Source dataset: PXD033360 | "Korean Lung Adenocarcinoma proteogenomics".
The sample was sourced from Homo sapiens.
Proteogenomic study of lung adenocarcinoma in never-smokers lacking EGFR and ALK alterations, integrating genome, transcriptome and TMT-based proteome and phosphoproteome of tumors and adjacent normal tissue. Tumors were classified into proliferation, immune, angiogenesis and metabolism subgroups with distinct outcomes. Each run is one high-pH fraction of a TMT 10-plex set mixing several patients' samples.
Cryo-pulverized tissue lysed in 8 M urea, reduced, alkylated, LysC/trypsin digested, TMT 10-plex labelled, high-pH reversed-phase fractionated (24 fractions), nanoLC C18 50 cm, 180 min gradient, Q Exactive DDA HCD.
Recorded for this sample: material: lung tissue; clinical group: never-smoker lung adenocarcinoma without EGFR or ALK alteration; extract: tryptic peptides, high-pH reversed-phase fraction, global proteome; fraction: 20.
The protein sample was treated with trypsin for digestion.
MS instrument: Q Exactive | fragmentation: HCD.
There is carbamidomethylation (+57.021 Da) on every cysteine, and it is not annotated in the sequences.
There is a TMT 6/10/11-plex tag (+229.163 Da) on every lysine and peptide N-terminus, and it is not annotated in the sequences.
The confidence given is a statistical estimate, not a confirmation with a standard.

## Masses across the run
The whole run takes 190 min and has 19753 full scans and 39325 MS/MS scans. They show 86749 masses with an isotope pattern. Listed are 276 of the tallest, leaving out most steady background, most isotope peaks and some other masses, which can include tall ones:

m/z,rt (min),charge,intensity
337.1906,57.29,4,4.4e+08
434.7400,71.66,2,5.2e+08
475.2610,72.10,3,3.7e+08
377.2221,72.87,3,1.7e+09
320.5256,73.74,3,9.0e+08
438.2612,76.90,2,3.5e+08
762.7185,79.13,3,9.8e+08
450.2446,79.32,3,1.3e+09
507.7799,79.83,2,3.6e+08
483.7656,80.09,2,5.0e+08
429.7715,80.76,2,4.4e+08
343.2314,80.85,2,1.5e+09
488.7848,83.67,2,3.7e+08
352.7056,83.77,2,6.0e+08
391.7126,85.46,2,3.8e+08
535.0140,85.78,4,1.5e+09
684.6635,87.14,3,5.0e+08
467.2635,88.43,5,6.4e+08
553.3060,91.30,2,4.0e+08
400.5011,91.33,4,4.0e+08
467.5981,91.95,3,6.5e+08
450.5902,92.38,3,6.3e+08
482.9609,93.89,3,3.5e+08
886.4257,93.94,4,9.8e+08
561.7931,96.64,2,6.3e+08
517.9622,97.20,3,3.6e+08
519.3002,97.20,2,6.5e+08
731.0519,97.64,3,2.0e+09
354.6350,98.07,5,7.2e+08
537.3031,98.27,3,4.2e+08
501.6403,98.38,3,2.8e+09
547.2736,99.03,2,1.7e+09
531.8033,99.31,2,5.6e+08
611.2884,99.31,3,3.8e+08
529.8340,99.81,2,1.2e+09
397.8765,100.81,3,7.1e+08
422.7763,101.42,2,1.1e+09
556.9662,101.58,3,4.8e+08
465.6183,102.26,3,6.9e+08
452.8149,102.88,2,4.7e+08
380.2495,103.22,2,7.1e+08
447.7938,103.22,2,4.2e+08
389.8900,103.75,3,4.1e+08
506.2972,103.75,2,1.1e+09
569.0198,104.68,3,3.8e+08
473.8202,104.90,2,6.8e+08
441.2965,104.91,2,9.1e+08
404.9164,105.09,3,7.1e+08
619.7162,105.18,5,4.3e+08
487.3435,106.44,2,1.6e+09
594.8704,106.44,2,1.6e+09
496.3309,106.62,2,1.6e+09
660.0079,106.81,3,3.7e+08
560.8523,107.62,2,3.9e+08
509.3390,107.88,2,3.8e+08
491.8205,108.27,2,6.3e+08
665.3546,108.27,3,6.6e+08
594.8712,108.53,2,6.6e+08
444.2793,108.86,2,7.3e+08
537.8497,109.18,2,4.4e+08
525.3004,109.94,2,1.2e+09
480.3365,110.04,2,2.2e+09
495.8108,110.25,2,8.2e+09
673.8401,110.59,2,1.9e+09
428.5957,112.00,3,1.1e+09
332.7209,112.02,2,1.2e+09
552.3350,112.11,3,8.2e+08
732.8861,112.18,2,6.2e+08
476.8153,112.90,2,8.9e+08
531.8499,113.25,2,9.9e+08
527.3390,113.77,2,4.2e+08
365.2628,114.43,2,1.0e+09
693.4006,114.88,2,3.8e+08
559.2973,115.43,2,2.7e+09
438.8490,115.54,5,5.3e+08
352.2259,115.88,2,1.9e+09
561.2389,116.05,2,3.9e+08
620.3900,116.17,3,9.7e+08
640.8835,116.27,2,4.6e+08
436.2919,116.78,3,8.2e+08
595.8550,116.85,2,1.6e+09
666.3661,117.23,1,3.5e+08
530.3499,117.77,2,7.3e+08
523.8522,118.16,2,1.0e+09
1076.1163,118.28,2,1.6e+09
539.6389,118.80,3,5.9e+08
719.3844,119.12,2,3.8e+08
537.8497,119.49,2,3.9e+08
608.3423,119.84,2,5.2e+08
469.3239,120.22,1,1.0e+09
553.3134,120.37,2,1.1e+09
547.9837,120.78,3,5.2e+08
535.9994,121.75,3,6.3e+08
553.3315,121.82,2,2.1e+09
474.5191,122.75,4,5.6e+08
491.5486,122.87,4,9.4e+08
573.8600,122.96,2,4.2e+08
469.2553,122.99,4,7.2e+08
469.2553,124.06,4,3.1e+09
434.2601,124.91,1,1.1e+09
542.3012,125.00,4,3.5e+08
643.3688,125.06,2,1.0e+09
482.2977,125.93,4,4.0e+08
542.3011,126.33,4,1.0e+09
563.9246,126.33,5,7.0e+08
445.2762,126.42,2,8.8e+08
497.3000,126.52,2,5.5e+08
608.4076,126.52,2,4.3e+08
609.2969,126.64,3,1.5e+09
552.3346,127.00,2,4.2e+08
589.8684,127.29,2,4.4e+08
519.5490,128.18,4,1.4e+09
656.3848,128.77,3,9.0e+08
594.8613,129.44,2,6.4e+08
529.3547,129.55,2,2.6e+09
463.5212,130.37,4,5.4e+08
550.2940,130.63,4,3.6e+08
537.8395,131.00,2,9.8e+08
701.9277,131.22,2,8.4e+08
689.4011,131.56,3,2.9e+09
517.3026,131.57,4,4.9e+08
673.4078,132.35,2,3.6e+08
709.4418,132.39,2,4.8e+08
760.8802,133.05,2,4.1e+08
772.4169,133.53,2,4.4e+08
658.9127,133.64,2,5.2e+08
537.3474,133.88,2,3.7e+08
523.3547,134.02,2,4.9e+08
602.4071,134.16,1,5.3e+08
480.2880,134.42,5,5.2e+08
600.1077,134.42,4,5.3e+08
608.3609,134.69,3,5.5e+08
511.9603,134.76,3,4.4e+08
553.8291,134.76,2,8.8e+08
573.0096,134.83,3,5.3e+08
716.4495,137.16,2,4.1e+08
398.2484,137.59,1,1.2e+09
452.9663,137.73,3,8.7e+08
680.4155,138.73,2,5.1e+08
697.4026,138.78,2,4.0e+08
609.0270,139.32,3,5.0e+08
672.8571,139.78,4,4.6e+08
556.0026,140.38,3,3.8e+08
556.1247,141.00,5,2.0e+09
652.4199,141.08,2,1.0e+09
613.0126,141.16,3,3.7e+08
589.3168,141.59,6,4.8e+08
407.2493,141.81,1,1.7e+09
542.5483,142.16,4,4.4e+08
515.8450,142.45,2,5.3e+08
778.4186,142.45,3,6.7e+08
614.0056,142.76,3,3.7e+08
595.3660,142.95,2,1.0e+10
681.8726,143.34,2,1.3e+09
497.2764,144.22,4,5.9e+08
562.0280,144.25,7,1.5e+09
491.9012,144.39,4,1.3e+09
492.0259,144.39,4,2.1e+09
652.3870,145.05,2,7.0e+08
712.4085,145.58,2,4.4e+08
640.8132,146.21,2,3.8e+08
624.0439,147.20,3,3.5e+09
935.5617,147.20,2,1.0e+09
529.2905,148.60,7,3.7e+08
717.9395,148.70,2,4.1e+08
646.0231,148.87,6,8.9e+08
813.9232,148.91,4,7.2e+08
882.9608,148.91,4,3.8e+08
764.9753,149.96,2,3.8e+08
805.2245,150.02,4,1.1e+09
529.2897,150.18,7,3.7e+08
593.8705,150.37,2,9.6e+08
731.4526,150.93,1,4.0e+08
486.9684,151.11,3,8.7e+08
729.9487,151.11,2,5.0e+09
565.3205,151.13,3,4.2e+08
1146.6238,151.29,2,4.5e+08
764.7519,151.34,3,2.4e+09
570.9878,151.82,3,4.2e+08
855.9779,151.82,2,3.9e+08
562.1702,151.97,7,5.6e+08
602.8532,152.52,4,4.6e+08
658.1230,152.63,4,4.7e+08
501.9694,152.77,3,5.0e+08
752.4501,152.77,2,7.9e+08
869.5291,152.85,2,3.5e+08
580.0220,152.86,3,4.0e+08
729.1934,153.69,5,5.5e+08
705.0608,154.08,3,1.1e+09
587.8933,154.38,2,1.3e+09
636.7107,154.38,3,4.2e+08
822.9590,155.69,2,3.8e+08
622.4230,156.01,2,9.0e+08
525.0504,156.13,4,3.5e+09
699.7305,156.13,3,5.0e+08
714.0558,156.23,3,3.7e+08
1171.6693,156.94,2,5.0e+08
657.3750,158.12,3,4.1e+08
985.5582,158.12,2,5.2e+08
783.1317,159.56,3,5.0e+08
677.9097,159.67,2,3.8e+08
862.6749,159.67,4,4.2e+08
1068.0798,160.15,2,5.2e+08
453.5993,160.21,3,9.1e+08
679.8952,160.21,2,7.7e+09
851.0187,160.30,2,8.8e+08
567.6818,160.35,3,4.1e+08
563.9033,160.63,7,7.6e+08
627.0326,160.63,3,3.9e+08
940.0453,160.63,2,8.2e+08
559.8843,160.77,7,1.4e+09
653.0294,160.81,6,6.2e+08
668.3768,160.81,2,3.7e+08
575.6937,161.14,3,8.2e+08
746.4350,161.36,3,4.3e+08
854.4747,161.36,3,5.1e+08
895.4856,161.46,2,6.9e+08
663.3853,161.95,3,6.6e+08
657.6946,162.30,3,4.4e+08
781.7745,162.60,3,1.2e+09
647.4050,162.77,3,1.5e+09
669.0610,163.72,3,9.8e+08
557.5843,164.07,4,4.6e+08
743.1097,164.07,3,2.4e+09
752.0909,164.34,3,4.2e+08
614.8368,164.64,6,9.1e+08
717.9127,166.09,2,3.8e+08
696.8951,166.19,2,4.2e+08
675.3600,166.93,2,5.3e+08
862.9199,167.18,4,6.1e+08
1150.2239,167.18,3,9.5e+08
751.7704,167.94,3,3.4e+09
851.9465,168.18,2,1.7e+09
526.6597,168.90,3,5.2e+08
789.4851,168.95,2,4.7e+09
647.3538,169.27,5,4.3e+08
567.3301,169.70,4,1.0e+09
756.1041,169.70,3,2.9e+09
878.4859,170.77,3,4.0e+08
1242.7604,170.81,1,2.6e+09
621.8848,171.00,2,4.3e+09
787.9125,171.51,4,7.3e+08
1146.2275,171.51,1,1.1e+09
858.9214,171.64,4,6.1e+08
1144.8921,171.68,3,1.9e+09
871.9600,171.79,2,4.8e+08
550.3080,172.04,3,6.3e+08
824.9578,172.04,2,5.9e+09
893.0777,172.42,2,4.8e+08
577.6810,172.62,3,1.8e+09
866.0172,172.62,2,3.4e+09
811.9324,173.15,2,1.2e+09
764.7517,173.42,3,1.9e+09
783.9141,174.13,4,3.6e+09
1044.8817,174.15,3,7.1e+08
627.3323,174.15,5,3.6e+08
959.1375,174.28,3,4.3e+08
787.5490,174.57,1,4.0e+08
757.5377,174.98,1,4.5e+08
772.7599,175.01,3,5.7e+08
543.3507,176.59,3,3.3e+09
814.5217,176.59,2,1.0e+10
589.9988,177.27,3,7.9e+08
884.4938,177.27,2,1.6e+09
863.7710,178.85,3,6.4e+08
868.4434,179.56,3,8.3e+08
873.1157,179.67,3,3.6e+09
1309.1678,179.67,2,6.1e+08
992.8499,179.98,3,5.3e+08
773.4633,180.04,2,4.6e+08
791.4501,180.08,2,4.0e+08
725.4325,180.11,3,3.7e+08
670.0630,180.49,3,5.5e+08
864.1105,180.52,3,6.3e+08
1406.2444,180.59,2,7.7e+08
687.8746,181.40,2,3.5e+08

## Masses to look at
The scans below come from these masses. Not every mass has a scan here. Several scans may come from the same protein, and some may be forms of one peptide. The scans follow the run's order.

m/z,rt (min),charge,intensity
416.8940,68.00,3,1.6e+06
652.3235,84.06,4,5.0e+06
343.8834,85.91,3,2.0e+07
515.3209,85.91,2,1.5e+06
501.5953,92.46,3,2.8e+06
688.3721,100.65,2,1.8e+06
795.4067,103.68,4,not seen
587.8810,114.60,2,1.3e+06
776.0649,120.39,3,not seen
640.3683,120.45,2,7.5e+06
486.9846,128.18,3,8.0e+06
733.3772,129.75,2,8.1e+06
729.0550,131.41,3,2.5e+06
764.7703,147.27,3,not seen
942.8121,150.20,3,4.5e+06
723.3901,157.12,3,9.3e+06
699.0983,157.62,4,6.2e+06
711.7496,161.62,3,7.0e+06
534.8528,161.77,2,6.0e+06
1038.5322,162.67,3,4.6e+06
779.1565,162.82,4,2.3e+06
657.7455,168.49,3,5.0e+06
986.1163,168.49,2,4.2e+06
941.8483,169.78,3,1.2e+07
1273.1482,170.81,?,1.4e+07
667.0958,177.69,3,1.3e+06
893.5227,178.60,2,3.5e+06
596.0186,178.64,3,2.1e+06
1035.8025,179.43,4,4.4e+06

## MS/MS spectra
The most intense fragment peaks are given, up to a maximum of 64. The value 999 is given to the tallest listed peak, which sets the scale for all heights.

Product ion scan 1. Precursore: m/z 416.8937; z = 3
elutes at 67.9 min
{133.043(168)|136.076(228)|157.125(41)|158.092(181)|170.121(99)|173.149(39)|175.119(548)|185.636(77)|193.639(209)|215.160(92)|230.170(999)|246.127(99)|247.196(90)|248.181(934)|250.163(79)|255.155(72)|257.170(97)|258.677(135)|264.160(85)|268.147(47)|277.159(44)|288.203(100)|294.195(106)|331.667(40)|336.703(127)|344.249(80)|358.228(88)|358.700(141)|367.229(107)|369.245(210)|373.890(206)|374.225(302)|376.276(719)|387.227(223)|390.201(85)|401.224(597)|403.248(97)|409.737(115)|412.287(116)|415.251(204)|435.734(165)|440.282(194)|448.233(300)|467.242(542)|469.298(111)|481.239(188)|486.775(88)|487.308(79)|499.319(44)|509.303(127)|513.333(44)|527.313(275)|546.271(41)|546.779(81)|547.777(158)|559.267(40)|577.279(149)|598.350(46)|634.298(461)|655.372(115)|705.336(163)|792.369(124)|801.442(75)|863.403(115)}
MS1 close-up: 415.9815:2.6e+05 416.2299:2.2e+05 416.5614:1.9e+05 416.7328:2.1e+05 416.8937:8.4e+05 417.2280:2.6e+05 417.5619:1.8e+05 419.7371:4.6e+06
Best hit: RASAGECLR (almost certain, 99%)
From: SRSF protein kinase 2 (SRPK2, P78362)
What each peak is:
133.04,imm(C(cam))
158.09,y1-NH3
175.12,y1
193.64,b1^2
230.17,cleaved tag
264.16,b3-NH3^2
288.20,y2
336.70,b5^2
401.22,b6^2
440.28,b2-NH3
448.23,y3
481.24,b7^2
527.31,b3-NH3
559.27,y4-H2O
577.28,y4
598.35,b4-NH3
634.30,y5
655.37,b5-NH3
705.34,y6
792.37,y7
801.44,b6
863.40,y8

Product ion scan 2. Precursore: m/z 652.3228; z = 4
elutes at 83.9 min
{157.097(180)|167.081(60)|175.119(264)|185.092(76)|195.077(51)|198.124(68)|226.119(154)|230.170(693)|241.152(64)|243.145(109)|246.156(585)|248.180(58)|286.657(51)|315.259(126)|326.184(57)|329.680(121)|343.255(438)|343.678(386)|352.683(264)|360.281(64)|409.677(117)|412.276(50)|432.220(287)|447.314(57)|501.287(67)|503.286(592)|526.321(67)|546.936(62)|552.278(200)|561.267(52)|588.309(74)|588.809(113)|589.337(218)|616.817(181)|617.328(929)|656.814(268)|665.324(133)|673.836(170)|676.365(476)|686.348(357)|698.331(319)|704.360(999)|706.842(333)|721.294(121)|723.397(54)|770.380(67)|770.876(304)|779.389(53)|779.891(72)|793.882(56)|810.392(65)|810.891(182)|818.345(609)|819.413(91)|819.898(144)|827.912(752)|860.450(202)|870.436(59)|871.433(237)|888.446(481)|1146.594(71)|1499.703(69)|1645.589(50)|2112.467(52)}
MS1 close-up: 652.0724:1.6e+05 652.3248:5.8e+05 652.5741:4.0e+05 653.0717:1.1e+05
Best hit: LCNSPSPQM(ox)NGKPCEGEAR (highly likely, 90%)
From: Thrombospondin-1 (THBS1, P07996)
What each peak is:
157.10,internal SP-CO
167.08,internal SP-H2O
175.12,y1
185.09,internal SP
198.12,internal PQ-CO
226.12,internal PQ
230.17,cleaved tag
246.16,y2
315.26,a1
343.26,b1
409.68,y7^2
432.22,y4
503.29,b2
561.27,y5
588.31,y8^2
589.34,a3
616.82,y9^2
617.33,b3
665.32,y10-NH3^2
673.84,y10^2
676.37,a4
686.35,b4-H2O
704.36,b4
721.29,y6
818.35,y7
860.45,a6
870.44,b6-H2O
888.45,b6

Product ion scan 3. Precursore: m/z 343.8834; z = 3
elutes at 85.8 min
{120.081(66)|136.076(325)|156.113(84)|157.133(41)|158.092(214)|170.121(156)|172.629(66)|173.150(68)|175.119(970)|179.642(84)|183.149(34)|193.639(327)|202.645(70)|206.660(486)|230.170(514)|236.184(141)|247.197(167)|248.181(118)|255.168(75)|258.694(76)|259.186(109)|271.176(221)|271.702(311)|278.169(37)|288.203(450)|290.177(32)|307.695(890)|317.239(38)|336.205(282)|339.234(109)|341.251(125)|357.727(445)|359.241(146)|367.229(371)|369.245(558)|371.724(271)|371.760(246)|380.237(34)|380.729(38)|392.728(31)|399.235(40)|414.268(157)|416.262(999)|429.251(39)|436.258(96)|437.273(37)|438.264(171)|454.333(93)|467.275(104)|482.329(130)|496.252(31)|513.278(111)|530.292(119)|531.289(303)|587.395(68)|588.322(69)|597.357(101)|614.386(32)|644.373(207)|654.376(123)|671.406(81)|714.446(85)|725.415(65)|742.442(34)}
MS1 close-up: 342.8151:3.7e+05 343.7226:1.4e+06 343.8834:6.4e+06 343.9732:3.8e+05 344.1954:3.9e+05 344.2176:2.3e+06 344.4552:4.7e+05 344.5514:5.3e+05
Best hit: RLDGAIR (almost certain, 99%)
From: 3-hydroxyacyl-CoA dehydrogenase type-2 (HSD17B10, Q99714)
What each peak is:
158.09,y1-NH3
175.12,y1
193.64,b1^2
230.17,cleaved tag
271.18,y2-NH3
288.20,y2
307.70,b3^2
336.21,b4^2
359.24,y3
371.72,b5^2
399.24,y4-NH3
416.26,y4
482.33,b2-NH3
513.28,y5-H2O
531.29,y5
597.36,b3-NH3
614.39,b3
644.37,y6
654.38,b4-NH3
671.41,b4
714.45,a5
725.42,b5-NH3
742.44,b5

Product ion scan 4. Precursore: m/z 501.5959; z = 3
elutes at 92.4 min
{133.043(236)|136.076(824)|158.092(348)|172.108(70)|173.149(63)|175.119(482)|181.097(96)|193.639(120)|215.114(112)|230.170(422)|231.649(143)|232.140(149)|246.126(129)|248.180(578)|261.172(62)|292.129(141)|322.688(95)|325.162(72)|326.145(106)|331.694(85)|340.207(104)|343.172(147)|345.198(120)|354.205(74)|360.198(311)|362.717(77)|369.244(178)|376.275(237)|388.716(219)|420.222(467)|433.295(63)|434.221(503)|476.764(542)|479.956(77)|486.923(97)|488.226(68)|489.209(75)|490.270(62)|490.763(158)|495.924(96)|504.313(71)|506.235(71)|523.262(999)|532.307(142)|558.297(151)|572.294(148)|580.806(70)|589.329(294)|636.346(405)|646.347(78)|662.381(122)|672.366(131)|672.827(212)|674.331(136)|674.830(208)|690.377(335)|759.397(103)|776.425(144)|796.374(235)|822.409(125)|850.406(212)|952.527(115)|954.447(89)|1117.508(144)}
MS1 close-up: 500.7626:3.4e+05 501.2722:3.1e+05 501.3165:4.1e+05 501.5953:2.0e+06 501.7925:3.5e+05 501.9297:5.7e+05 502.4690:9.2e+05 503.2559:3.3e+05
Best hit: RYGTCIYQGR (almost certain, 99%)
From: Neutrophil defensin 1 (DEFA1, P59665) (or a close relative)
What each peak is:
133.04,imm(C(cam))
136.08,imm(Y)
158.09,y1-NH3
175.12,y1
193.64,b1^2
215.11,y2-NH3
230.17,cleaved tag
232.14,y2
292.13,internal YQ
343.17,y3-NH3
345.20,b4-H2O^2
354.21,b4^2
360.20,y3
434.22,b5^2
490.76,b6^2
495.92,p-NH3^3
506.24,y4-NH3
523.26,y4
532.31,b2-NH3
572.29,b7^2
589.33,b3-NH3
636.35,y5
690.38,b4-NH3
796.37,y6
850.41,b5-NH3
954.45,y8
1117.51,y9

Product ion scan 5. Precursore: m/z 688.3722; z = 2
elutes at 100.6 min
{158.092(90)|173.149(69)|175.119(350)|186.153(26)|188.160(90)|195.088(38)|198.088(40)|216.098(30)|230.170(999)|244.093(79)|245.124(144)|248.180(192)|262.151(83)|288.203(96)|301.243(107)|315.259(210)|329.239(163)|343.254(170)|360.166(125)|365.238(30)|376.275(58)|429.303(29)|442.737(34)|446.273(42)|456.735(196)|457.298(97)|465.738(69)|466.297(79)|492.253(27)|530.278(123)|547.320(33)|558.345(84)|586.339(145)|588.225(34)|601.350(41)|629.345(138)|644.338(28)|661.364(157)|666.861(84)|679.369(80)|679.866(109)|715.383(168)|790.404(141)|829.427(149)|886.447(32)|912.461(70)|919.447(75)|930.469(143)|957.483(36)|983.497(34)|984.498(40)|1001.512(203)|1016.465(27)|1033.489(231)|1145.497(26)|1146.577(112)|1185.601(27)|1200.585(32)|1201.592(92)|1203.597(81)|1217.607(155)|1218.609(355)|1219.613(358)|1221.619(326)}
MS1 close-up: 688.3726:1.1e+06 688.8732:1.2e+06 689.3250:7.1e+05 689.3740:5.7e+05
Best hit: INEENTAISR (almost certain, 99%)
From: UDP-glucose:glycoprotein glucosyltransferase 2 (UGGT2, Q9NYU1)
What each peak is:
158.09,y1-NH3
175.12,y1
198.09,internal NT-H2O
216.10,internal NT
230.17,cleaved tag
244.09,internal NE
245.12,y2-NH3
262.15,y2
315.26,a1
343.25,b1
429.30,a2
446.27,y4
457.30,b2
547.32,y5
558.35,a3
586.34,b3
644.34,y6-NH3
661.36,y6
679.37,p-H2O^2
679.87,p-NH3^2
715.38,b4
790.40,y7
829.43,b5
912.46,b6-H2O
919.45,y8
930.47,b6
983.50,b7-H2O
984.50,b7-H2O 13C
1001.51,b7
1016.47,y9-NH3
1033.49,y9

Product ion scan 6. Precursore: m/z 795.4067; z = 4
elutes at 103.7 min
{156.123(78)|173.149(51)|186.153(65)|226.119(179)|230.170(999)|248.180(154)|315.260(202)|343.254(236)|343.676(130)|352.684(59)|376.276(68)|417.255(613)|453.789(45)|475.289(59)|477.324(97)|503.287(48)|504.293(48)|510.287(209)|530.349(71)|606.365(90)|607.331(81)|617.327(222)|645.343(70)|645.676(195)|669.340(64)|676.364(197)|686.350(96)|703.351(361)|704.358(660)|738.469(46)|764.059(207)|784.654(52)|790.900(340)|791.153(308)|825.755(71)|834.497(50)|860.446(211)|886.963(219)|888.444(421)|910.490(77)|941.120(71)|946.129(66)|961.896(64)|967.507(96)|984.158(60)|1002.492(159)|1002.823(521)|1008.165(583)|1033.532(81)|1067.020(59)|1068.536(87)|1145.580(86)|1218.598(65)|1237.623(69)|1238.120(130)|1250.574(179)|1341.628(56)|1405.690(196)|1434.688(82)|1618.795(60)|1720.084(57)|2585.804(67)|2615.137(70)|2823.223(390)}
Best hit: LCNSPSPQMNGKPCEGEARETK isolated at M+1 (almost certain, 99%)
From: Thrombospondin-1 (THBS1, P07996)
What each peak is:
226.12,internal PQ
230.17,cleaved tag
315.26,a1
343.25,b1
376.28,y1
417.26,y5^2
475.29,a2
477.32,y2
503.29,b2
504.29,b2 13C
510.29,y7^2
606.37,y3
607.33,y12^3
617.33,b3
645.34,y13^3
645.68,y13^3 13C
676.36,a4
686.35,b4-H2O
703.35,y10^2
704.36,b4
764.06,y16^3
790.90,p-NH3^4
791.15,p-NH3^4 13C
860.45,a6
886.96,b12^2
888.44,b6
910.49,y12^2
967.51,y13^2
1145.58,y16^2
1237.62,y18^2
1238.12,y18^2 13C
1405.69,y10

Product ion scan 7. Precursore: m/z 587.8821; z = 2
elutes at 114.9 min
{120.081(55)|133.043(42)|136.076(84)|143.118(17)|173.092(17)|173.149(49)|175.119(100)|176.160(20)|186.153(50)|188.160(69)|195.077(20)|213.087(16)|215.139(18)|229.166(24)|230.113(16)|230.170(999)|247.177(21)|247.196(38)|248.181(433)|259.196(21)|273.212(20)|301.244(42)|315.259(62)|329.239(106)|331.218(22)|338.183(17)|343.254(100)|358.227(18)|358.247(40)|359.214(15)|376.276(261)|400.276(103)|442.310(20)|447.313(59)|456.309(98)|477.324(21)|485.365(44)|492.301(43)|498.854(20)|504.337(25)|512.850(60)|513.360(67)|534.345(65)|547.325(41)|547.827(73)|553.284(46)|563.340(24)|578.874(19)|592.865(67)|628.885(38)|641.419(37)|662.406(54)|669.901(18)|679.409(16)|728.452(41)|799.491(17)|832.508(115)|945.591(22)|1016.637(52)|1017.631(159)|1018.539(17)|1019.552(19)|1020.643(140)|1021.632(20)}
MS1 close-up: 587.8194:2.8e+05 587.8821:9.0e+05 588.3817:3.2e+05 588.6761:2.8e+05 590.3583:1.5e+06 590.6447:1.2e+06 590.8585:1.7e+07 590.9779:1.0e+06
Best hit: IGIQSAK (highly likely, 85%)
From: TBC1 domain family member 30 (TBC1D30, Q9Y2I9)
What each peak is:
230.17,cleaved tag
315.26,a1
343.25,b1
376.28,y1
400.28,b2
447.31,y2
485.37,a3
513.36,b3
534.35,y3
578.87,p-H2O^2
641.42,b4
662.41,y4
728.45,b5
799.49,b6
832.51,y6

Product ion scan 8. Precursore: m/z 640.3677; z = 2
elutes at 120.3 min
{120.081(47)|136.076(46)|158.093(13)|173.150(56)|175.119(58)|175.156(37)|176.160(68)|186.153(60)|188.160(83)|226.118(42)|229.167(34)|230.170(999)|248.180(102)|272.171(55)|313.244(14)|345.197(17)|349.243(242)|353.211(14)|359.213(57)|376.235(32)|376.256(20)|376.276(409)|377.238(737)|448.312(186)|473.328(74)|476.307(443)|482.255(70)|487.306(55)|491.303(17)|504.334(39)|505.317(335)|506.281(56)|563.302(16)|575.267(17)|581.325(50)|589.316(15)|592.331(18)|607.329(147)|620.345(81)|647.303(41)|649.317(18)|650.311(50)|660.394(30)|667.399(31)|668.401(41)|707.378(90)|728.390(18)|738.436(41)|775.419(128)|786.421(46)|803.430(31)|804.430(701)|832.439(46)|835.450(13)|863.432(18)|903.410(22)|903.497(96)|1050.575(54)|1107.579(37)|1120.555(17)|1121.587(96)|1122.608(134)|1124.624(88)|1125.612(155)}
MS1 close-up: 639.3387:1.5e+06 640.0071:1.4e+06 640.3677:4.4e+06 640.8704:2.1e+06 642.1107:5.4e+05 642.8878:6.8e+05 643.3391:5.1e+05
Best hit: FVPSDEK (almost certain, 99%)
From: Parafibromin (CDC73, Q6P1J9)
What each peak is:
120.08,imm(F)
230.17,cleaved tag
349.24,a1
376.28,y1
377.24,b1
448.31,a2
476.31,b2
487.31,y2-H2O
505.32,y2
620.35,y3
660.39,b4
707.38,y4
775.42,b5
786.42,y5-H2O
804.43,y5
903.50,y6

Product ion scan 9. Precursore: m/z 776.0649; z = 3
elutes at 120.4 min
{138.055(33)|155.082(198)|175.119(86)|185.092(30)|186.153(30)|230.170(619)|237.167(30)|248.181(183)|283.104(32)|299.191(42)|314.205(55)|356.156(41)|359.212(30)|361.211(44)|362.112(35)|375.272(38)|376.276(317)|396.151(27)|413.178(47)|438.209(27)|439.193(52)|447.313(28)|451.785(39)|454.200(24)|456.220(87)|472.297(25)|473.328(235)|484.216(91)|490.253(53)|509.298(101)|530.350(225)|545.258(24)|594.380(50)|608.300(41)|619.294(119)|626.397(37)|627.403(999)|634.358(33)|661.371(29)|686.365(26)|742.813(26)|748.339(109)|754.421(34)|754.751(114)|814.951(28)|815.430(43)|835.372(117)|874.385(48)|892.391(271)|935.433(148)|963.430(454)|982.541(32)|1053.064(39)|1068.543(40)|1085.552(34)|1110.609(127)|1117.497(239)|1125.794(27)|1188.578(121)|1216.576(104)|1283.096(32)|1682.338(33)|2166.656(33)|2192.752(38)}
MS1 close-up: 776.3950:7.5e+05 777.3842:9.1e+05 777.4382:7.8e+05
Best hit: MEEESGAPGVPSGNGAPGPK (almost certain, 99%)
From: Heterogeneous nuclear ribonucleoprotein M (HNRNPM, P52272)
What each peak is:
155.08,internal PG
185.09,internal PS
230.17,cleaved tag
237.17,y2^2
314.21,y4^2
356.16,internal PSGN
361.21,b1
376.28,y1
413.18,internal PSGNG
473.33,y2
484.22,internal PSGNGA
490.25,b2
530.35,y3
619.29,b3
627.40,y4
748.34,b4
835.37,b5
874.39,b6-H2O
892.39,b6
935.43,a7
963.43,b7
1110.61,y10
1117.50,b9
1188.58,a10
1216.58,b10

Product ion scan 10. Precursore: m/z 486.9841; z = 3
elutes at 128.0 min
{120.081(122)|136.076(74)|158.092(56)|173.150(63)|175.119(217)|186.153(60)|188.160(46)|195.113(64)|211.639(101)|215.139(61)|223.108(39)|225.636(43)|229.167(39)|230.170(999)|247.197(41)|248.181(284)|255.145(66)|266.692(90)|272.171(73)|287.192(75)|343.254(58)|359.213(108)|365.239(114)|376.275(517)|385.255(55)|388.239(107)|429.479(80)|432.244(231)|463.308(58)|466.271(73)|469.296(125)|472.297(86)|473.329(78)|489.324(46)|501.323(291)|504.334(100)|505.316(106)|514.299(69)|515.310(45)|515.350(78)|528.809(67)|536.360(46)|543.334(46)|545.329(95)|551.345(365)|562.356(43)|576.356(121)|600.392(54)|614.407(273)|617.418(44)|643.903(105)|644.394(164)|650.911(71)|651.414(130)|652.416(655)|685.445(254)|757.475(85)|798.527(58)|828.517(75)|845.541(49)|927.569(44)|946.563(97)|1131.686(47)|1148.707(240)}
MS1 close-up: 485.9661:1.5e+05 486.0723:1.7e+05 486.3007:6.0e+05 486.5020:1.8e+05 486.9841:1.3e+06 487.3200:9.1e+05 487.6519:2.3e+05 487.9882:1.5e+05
Best hit: GTLLALERK (almost certain, 99%)
From: Thrombospondin-1 (THBS1, P07996)
What each peak is:
230.17,cleaved tag
266.69,y2^2
287.19,b1
376.28,y1
388.24,b2
473.33,a3
501.32,b3
515.35,y2-NH3
536.36,y7^2
614.41,b4
644.39,y3-NH3
685.45,b5
757.48,y4-NH3
798.53,b6
828.52,y5-NH3
845.54,y5
927.57,b7

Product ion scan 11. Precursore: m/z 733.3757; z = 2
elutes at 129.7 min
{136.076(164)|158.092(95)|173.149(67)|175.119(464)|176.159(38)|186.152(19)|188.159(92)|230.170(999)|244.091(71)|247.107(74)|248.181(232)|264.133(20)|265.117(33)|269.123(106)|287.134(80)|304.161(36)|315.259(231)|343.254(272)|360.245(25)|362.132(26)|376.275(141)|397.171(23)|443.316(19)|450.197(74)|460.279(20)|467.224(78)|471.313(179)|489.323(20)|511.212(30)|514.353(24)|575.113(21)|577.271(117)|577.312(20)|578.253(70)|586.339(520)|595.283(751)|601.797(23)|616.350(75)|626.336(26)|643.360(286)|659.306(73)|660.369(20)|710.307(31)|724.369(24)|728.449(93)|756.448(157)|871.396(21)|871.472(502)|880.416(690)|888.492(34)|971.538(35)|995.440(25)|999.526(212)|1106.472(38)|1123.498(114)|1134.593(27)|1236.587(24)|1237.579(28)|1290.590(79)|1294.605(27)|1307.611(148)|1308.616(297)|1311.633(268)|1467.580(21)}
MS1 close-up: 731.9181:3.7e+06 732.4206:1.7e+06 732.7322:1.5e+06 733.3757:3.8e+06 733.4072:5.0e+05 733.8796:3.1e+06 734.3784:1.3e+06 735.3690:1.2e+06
Best hit: LQDGLDQYER (almost certain, 99%)
From: Armadillo-like helical domain-containing protein 3 (ARMH3, Q5T2E6)
What each peak is:
136.08,imm(Y)
158.09,y1-NH3
175.12,y1
230.17,cleaved tag
244.09,internal QD
287.13,y2-NH3
304.16,y2
315.26,a1
343.25,b1
443.32,a2
450.20,y3-NH3
467.22,y3
471.31,b2
577.27,y4-H2O
578.25,y4-NH3
586.34,b3
595.28,y4
626.34,b4-NH3
643.36,b4
710.31,y5
724.37,p-H2O^2
728.45,a5
756.45,b5
871.47,b6
880.42,y7
971.54,a7
995.44,y8
999.53,b7
1106.47,y9-NH3
1123.50,y9

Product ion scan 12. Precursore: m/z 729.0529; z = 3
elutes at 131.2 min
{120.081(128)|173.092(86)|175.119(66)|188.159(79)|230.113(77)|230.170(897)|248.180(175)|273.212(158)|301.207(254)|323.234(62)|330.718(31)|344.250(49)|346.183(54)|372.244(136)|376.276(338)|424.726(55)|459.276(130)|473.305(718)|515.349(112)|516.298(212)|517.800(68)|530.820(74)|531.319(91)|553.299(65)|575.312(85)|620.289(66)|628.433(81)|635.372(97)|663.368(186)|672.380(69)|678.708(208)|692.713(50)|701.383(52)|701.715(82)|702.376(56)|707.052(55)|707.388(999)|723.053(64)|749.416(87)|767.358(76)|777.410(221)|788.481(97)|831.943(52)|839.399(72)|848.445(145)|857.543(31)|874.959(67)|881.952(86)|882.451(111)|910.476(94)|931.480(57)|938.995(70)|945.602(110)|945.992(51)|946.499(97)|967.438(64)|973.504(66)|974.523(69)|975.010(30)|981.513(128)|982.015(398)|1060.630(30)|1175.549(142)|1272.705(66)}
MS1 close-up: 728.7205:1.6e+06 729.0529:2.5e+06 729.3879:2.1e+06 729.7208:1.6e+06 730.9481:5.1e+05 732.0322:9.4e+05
Best hit: not identified

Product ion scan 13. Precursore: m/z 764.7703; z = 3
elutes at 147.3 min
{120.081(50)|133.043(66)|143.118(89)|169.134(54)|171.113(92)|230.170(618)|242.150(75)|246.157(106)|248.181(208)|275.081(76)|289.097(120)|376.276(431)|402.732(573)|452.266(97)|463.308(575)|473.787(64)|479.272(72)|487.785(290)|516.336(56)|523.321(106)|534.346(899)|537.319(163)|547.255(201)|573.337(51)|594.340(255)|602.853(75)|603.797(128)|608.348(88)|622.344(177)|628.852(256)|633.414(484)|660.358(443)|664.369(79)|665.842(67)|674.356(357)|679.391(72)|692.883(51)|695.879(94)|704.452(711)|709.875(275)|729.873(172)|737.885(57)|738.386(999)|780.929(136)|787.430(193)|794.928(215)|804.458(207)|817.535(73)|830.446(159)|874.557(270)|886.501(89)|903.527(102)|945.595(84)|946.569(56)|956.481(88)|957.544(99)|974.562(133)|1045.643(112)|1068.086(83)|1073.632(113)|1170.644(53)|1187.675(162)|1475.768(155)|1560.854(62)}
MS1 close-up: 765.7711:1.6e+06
Best hit: FGRVDVAVNCAGIAVASK (almost certain, 99%)
From: 3-hydroxyacyl-CoA dehydrogenase type-2 (HSD17B10, Q99714)
What each peak is:
120.08,imm(F)
133.04,imm(C(cam))
143.12,internal VA-CO
171.11,internal VA
230.17,cleaved tag
242.15,internal AGI
275.08,internal NC
289.10,internal CAG
376.28,y1
402.73,b5^2
452.27,b6^2
463.31,y2
479.27,b7-NH3^2
487.79,b7^2
516.34,y3-H2O
534.35,y3
537.32,b8^2
573.34,b3-NH3
594.34,b9^2
633.41,y4
665.84,b10-NH3^2
674.36,b10^2
704.45,y5
709.88,b11^2
729.87,b12-NH3^2
738.39,b12^2
787.43,b5-NH3
794.93,b13^2
804.46,b5
817.54,y6
830.45,b14^2
874.56,y7
886.50,b6-NH3
903.53,b6
945.60,y8
946.57,a7
957.54,b7-NH3
974.56,b7
1045.64,a8
1073.63,b8
1170.64,b9-NH3
1187.68,b9
1475.77,b12

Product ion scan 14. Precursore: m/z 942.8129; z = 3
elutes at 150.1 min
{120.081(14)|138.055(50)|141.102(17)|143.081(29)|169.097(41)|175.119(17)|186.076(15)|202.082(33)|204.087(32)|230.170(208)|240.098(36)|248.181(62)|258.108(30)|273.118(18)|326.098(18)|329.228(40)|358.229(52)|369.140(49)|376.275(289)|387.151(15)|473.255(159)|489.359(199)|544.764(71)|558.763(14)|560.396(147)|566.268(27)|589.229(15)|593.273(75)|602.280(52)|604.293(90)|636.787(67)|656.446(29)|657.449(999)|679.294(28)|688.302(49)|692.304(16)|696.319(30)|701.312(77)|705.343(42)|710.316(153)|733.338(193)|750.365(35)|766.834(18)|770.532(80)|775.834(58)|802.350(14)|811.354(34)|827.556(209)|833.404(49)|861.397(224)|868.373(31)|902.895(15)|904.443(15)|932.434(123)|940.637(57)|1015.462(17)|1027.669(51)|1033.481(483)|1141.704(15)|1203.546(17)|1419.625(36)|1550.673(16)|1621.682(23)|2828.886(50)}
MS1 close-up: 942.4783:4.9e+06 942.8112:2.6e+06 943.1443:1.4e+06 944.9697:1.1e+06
Best hit: QDMEQAM(ox)TSSEMANSLGLPALK (about even, 55%); or QDMEQAMTSSEM(ox)ANSLGLPALK (less likely, 35%)
The peaks do not settle the modification site.
From: ADP-ribosylation factor-like protein 1 (ARL1, P40616)
What each peak is (first sequence):
141.10,internal PA-CO
169.10,internal PA
202.08,internal NS
230.17,cleaved tag
240.10,internal EQ-H2O
258.11,internal EQ
273.12,internal ANS
329.23,y4^2
358.23,b1
376.28,y1
473.26,b2
489.36,y2
560.40,y3
604.29,b3
657.45,y4
705.34,a4
733.34,b4
770.53,y5
827.56,y6
833.40,a5
861.40,b5
904.44,a6
932.43,b6
940.64,y7
1027.67,y8
1141.70,y9
1203.55,b9-CH4SO
1419.63,b11-CH4SO
1550.67,b12-CH4SO

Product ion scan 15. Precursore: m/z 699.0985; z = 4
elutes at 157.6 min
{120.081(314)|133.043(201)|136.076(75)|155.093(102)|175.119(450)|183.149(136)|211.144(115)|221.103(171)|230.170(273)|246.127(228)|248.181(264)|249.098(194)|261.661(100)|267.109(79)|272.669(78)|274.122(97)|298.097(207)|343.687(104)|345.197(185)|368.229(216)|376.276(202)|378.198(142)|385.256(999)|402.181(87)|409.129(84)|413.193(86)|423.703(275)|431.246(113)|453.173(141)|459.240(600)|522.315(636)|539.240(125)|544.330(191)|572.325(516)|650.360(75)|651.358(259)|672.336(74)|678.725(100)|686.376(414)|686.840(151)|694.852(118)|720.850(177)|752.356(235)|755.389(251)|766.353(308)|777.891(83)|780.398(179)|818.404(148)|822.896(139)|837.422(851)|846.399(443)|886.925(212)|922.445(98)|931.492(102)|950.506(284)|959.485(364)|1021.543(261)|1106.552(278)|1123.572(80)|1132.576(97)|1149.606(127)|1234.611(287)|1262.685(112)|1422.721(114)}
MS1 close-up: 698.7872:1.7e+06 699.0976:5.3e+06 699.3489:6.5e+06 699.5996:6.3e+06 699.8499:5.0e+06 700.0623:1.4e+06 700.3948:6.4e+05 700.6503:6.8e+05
Best hit: DNINCLFQHCIQALGEEHPIR (almost certain, 99%)
From: Armadillo-like helical domain-containing protein 3 (ARMH3, Q5T2E6)
What each peak is:
120.08,imm(F)
133.04,imm(C(cam))
175.12,y1
183.15,internal PI-CO
211.14,internal PI
230.17,cleaved tag
246.13,internal CL-CO
249.10,internal EH-H2O
261.66,y4^2
267.11,internal EH
274.12,internal CL
298.10,internal HC
345.20,b1
368.23,y3-NH3
385.26,y3
402.18,internal CIQ
413.19,internal FQH
431.25,a2
453.17,internal GEEH
459.24,b2
522.32,y4
539.24,internal QHCI
544.33,a3
572.33,b3
651.36,y5
766.35,b10^2
780.40,y6
818.40,a5
822.90,b11^2
837.42,y7
846.40,b5
886.93,b12^2
922.45,b13^2
931.49,a6
950.51,y8
959.49,b6
1021.54,y9
1106.55,b7
1132.58,y10-NH3
1149.61,y10
1234.61,b8
1262.69,y11
1422.72,y12

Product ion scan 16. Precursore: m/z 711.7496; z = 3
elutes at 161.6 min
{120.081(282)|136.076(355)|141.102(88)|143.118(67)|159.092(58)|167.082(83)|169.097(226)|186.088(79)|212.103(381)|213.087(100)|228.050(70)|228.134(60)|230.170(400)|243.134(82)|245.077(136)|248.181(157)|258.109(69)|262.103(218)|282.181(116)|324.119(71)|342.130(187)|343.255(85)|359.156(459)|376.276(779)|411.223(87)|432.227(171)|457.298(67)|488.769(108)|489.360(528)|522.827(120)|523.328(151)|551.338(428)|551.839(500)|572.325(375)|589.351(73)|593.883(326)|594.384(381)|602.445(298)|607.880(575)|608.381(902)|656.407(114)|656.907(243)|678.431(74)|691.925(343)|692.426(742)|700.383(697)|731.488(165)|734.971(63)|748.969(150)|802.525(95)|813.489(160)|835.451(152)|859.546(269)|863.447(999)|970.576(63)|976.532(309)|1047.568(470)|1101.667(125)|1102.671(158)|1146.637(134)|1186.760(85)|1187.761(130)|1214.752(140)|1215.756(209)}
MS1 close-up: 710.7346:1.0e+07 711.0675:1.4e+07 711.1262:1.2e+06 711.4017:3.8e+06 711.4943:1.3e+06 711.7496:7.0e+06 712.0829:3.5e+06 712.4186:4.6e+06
Best hit: INDQYIAVQGAELIK (almost certain, 99%)
From: Transmembrane protein 168 (TMEM168, Q9H0V1)
What each peak is:
136.08,imm(Y)
230.17,cleaved tag
258.11,internal GAE
343.26,b1
376.28,y1
457.30,b2
489.36,y2
572.33,b3
602.45,y3
700.38,b4
731.49,y4
802.53,y5
835.45,a5
859.55,y6
863.45,b5
970.58,y7-NH3
976.53,b6
1047.57,b7
1146.64,b8

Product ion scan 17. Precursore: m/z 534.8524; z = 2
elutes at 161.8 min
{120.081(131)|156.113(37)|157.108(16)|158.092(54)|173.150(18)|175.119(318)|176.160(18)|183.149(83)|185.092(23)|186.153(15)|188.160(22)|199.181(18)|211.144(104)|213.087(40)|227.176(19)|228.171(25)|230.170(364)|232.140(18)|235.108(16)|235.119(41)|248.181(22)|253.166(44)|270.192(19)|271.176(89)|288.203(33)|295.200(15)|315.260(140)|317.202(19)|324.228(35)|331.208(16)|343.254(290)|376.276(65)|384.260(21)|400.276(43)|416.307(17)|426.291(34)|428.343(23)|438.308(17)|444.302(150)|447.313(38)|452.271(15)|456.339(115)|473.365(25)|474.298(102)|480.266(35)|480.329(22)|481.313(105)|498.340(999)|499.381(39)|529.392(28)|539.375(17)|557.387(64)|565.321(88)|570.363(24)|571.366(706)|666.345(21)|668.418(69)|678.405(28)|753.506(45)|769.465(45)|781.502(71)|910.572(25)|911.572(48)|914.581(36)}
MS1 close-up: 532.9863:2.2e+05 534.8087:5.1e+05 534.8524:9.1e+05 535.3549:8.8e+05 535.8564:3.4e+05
Best hit: LLDPLLR (almost certain, 99%)
From: Neurofibromin (NF1, P21359)
What each peak is:
157.11,y1-H2O
158.09,y1-NH3
175.12,y1
183.15,internal PL-CO
185.09,internal DP-CO
199.18,internal LL-CO
211.14,internal PL
213.09,internal DP
227.18,internal LL
230.17,cleaved tag
270.19,y2-H2O
271.18,y2-NH3
288.20,y2
315.26,a1
324.23,internal PLL
343.25,b1
384.26,y3-NH3
428.34,a2
456.34,b2
480.33,y4-H2O
481.31,y4-NH3
498.34,y4
571.37,b3
668.42,b4
753.51,a5
781.50,b5

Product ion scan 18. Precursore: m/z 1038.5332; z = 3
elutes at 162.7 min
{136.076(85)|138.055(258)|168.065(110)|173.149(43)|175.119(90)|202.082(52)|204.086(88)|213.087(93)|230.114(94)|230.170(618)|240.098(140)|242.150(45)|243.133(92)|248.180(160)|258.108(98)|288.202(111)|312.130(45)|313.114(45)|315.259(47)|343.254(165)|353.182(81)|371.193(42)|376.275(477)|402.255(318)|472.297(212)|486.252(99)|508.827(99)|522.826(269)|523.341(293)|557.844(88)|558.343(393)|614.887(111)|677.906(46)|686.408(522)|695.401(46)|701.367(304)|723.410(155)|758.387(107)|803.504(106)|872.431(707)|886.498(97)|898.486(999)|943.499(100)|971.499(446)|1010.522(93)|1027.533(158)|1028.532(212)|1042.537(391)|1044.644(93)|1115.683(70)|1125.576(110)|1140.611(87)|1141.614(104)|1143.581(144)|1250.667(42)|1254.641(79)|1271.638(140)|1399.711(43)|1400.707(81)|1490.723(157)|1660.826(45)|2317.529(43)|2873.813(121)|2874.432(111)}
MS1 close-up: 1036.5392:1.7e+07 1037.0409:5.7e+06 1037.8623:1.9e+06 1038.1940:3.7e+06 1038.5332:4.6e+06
Best hit: TKDLQAICGISCDELSSM(ox)VLELR isolated at M+1 (more likely than not, 75%)
From: Thrombospondin-1 (THBS1, P07996), if the peptide is right
What each peak is:
175.12,y1
230.17,cleaved tag
288.20,y2
402.26,b3^2
522.83,b5^2
558.34,b6^2
614.89,b7^2
723.41,b9^2
803.50,b3
886.50,y8-CH4SO
1044.64,b5
1115.68,b6
1125.58,b16^2
1660.83,y15-CH4SO

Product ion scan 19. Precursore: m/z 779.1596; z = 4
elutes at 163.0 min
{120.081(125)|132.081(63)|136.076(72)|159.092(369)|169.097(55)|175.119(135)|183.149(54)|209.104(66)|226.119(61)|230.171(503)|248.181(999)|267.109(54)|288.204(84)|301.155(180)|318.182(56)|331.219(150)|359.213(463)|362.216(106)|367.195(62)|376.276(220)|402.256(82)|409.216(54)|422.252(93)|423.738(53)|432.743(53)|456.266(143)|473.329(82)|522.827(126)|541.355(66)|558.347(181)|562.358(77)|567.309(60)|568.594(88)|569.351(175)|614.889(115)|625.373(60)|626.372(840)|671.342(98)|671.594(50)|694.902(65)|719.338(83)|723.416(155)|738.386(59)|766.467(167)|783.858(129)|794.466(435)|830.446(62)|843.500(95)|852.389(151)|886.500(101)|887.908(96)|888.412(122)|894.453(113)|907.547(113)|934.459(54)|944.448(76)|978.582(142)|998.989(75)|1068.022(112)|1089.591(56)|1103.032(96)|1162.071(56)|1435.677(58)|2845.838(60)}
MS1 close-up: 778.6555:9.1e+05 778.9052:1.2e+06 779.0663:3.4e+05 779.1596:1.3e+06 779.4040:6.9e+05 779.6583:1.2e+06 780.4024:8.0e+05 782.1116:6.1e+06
Best hit: TKDLQAICGISCDELSSM(ox)VLELR isolated at M+1 (highly likely, 90%)
From: Thrombospondin-1 (THBS1, P07996)
What each peak is:
175.12,y1
230.17,cleaved tag
288.20,y2
331.22,b1
402.26,b3^2
522.83,b5^2
558.35,b6^2
614.89,b7^2
694.90,b8^2
723.42,b9^2
886.50,y8-CH4SO

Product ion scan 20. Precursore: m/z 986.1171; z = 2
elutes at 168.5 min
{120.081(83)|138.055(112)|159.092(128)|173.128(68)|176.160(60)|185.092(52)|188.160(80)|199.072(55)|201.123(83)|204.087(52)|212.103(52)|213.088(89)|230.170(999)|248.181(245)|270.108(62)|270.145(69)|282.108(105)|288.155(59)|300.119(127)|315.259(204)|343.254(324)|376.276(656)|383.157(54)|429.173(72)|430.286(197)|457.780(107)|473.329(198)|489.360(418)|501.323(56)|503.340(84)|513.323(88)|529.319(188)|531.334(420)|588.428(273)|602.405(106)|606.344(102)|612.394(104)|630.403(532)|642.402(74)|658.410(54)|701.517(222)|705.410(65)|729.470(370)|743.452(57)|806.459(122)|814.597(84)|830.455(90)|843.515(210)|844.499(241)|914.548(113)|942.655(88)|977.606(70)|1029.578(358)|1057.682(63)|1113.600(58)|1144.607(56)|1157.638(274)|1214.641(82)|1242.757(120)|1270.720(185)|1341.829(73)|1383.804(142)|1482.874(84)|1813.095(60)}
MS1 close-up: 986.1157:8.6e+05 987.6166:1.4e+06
Best hit: LSTVVNADQILVIK (almost certain, 99%)
From: ATP-binding cassette sub-family B member 6 (ABCB6, Q9NP58)
What each peak is:
173.13,internal TV-CO
201.12,internal TV
230.17,cleaved tag
270.15,internal STV-H2O
288.16,internal STV
315.26,a1
343.25,b1
376.28,y1
429.17,internal NADQ
430.29,b2
489.36,y2
503.34,a3
513.32,b3-H2O
531.33,b3
588.43,y3
602.41,a4
612.39,b4-H2O
630.40,b4
701.52,y4
729.47,b5
814.60,y5
843.52,b6
914.55,b7
942.66,y6
977.61,p-NH3^2
1029.58,b8
1057.68,y7
1157.64,b9
1242.76,y9
1270.72,b10
1341.83,y10
1383.80,b11
1482.87,b12

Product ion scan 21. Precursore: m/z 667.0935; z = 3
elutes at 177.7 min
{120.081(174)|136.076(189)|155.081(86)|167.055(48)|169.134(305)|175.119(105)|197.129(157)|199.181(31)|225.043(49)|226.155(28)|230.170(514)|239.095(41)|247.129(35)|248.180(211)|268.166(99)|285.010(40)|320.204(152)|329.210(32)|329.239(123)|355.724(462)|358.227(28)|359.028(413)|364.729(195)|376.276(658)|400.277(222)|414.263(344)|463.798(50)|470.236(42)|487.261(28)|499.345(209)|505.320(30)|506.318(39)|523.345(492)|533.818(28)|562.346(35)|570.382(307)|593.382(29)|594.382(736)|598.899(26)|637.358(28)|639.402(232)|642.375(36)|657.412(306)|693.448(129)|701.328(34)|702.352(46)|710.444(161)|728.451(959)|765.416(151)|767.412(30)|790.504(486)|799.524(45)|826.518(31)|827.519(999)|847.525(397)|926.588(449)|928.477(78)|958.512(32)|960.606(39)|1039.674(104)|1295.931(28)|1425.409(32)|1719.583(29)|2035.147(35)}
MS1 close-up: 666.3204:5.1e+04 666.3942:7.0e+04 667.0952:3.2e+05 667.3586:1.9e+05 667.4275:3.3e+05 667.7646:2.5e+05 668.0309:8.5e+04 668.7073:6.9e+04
Best hit: VAVASAVVLLGPVAFK (almost certain, 99%)
From: Molybdenum cofactor biosynthesis protein 1 (MOCS1, Q9NZB8)
What each peak is:
120.08,imm(F)
155.08,internal GP
169.13,internal PV-CO
197.13,internal PV
230.17,cleaved tag
268.17,internal LGP
329.24,b1
376.28,y1
400.28,b2
499.35,b3
506.32,y2-NH3
523.35,y2
570.38,b4
594.38,y3
639.40,b5-H2O
657.41,b5
693.45,y4
710.44,b6-H2O
728.45,b6
790.50,y5
799.52,a7
827.52,b7
847.53,y6
926.59,b8
960.61,y7
1039.67,b9
Another precursor seems to contribute: YIMQYIAAITNPSQR, 3+, precursor 666.69. Ions: y1 175.12, y4 487.26, b3 637.36, y6 702.35, b4 765.42, b5 928.48

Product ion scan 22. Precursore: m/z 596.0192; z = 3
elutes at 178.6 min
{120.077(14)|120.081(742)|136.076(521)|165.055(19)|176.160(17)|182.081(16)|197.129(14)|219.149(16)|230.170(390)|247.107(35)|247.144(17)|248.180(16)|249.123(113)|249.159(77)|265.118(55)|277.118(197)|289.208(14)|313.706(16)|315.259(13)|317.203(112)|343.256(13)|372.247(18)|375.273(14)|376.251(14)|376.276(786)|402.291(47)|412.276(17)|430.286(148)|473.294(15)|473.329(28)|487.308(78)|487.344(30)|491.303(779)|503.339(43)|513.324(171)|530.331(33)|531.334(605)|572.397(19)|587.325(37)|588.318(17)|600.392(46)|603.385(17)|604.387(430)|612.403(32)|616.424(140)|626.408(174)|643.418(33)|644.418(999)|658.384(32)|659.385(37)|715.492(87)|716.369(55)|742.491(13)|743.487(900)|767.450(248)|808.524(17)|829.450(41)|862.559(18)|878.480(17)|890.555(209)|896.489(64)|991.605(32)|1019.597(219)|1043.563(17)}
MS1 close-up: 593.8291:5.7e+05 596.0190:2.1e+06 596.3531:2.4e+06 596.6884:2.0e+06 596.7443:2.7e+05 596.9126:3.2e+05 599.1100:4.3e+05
Best hit: SLTLVFEYLDK (almost certain, 99%)
From: Cyclin-dependent kinase 16 (CDK16, Q00536) (or a close relative)
What each peak is:
120.08,imm(F)
136.08,imm(Y)
219.15,internal VF-CO
230.17,cleaved tag
247.14,internal VF
249.12,internal FE-CO
277.12,internal FE
289.21,a1
317.20,b1
376.28,y1
402.29,a2
412.28,b2-H2O
430.29,b2
473.29,y2-H2O
491.30,y2
503.34,a3
513.32,b3-H2O
531.33,b3
604.39,y3
616.42,a4
626.41,b4-H2O
644.42,b4
715.49,a5
743.49,b5
767.45,y4
862.56,a6
878.48,y5-H2O
890.56,b6
896.49,y5
991.61,a7
1019.60,b7
1043.56,y6

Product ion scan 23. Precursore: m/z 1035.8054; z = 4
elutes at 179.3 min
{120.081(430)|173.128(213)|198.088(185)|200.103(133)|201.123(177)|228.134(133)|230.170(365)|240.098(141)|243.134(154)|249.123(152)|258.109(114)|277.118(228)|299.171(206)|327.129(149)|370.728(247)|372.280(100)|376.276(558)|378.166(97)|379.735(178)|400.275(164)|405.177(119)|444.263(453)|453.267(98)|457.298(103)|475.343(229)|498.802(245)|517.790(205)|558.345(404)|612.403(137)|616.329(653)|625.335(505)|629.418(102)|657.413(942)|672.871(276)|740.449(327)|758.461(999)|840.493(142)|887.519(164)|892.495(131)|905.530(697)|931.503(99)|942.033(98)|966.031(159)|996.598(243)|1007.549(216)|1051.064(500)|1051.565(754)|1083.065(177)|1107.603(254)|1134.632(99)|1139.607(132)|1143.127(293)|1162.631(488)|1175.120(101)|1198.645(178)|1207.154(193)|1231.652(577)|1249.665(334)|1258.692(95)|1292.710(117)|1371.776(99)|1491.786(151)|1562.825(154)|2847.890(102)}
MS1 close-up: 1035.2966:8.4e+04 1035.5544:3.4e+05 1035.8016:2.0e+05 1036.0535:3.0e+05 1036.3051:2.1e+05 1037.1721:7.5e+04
Best hit: GIGTVTFEQSIEAVQAISM(ox)FNGQLLFDRPMHVK isolated at M+2 (almost certain, 98%)
From: Heterogeneous nuclear ribonucleoprotein M (HNRNPM, P52272)
What each peak is:
120.08,imm(F)
173.13,internal TV-CO
200.10,internal QA
201.12,internal TV
228.13,internal VQ
230.17,cleaved tag
240.10,internal EQ-H2O
243.13,internal IE
249.12,internal TF
258.11,internal EQ
277.12,internal FE
299.17,internal AVQ
372.28,a2
376.28,y1
378.17,internal TFE
400.28,b2
405.18,internal FEQ
457.30,b3
475.34,y2
498.80,y6^2
558.35,b4
612.40,y3
629.42,a5
657.41,b5
740.45,b6-H2O
758.46,b6
840.49,y5
887.52,b7-H2O
892.50,y13^2
905.53,b7
966.03,y14^2
996.60,y6
1051.06,y16-CH4SO^2
1051.57,y16-CH4SO^2 13C
1083.07,y16^2
1107.60,y17-CH4SO^2
1134.63,a9
1139.61,y17^2
1143.13,y18-CH4SO^2
1162.63,b9
1175.12,y18^2
1231.65,b10-H2O
1249.67,b10
1258.69,y8
1371.78,y9
1491.79,b12
1562.83,b13

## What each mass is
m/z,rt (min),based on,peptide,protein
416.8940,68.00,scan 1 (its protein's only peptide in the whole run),RASAGECLR,SRPK2 (rests on one peptide)
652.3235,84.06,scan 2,LCNSPSPQM(ox)NGKPCEGEAR,THBS1
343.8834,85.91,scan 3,RLDGAIR,HSD17B10
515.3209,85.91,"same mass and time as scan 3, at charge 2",RLDGAIR,HSD17B10
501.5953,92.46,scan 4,RYGTCIYQGR,DEFA1 (or a close relative)
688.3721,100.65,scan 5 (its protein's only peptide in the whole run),INEENTAISR,UGGT2 (rests on one peptide)
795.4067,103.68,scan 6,LCNSPSPQMNGKPCEGEARETK isolated at M+1,THBS1
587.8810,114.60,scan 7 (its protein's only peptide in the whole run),IGIQSAK,TBC1D30 (rests on one peptide)
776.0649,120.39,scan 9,MEEESGAPGVPSGNGAPGPK,HNRNPM
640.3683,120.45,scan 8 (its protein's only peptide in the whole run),FVPSDEK,CDC73 (rests on one peptide)
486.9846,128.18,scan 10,GTLLALERK,THBS1
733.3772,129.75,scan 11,LQDGLDQYER,ARMH3
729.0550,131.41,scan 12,unassigned,-
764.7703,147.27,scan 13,FGRVDVAVNCAGIAVASK,HSD17B10
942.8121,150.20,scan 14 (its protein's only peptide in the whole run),QDMEQAM(ox)TSSEMANSLGLPALK (site uncertain),ARL1 (rests on one peptide)
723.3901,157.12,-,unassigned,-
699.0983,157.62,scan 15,DNINCLFQHCIQALGEEHPIR,ARMH3
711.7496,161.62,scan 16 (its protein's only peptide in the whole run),INDQYIAVQGAELIK,TMEM168 (rests on one peptide)
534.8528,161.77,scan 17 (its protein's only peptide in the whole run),LLDPLLR,NF1 (rests on one peptide)
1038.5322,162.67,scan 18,TKDLQAICGISCDELSSM(ox)VLELR isolated at M+1 (uncertain),"THBS1, if the peptide is right"
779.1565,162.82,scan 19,TKDLQAICGISCDELSSM(ox)VLELR isolated at M+1,THBS1
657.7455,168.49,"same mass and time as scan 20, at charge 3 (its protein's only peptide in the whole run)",LSTVVNADQILVIK,ABCB6 (rests on one peptide)
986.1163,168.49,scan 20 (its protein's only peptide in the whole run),LSTVVNADQILVIK,ABCB6 (rests on one peptide)
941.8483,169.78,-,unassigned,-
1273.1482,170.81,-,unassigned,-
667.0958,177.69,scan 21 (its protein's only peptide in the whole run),VAVASAVVLLGPVAFK,MOCS1 (rests on one peptide)
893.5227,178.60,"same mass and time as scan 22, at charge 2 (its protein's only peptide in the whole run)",SLTLVFEYLDK,CDK16 (or a close relative) (rests on one peptide)
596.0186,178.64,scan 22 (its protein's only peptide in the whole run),SLTLVFEYLDK,CDK16 (or a close relative) (rests on one peptide)
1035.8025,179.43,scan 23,GIGTVTFEQSIEAVQAISM(ox)FNGQLLFDRPMHVK isolated at M+2,HNRNPM

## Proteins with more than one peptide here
- Scans 2, 6, 10 and 19: 4 peptides of Thrombospondin-1 (THBS1, P07996). These scans cover residues 102-110, 263-285 and 461-482 of its 1170 residues. Scan 18 may belong here too.
- Scans 3 and 13: 2 peptides of 3-hydroxyacyl-CoA dehydrogenase type-2 (HSD17B10, Q99714). These scans cover residues 82-99 and 252-258 of its 261 residues.
- Scans 9 and 23: 2 peptides of Heterogeneous nuclear ribonucleoprotein M (HNRNPM, P52272). These scans cover residues 18-37 and 245-277 of its 730 residues.
- Scans 11 and 15: 2 peptides of Armadillo-like helical domain-containing protein 3 (ARMH3, Q5T2E6). These scans cover residues 76-96 and 636-645 of its 689 residues.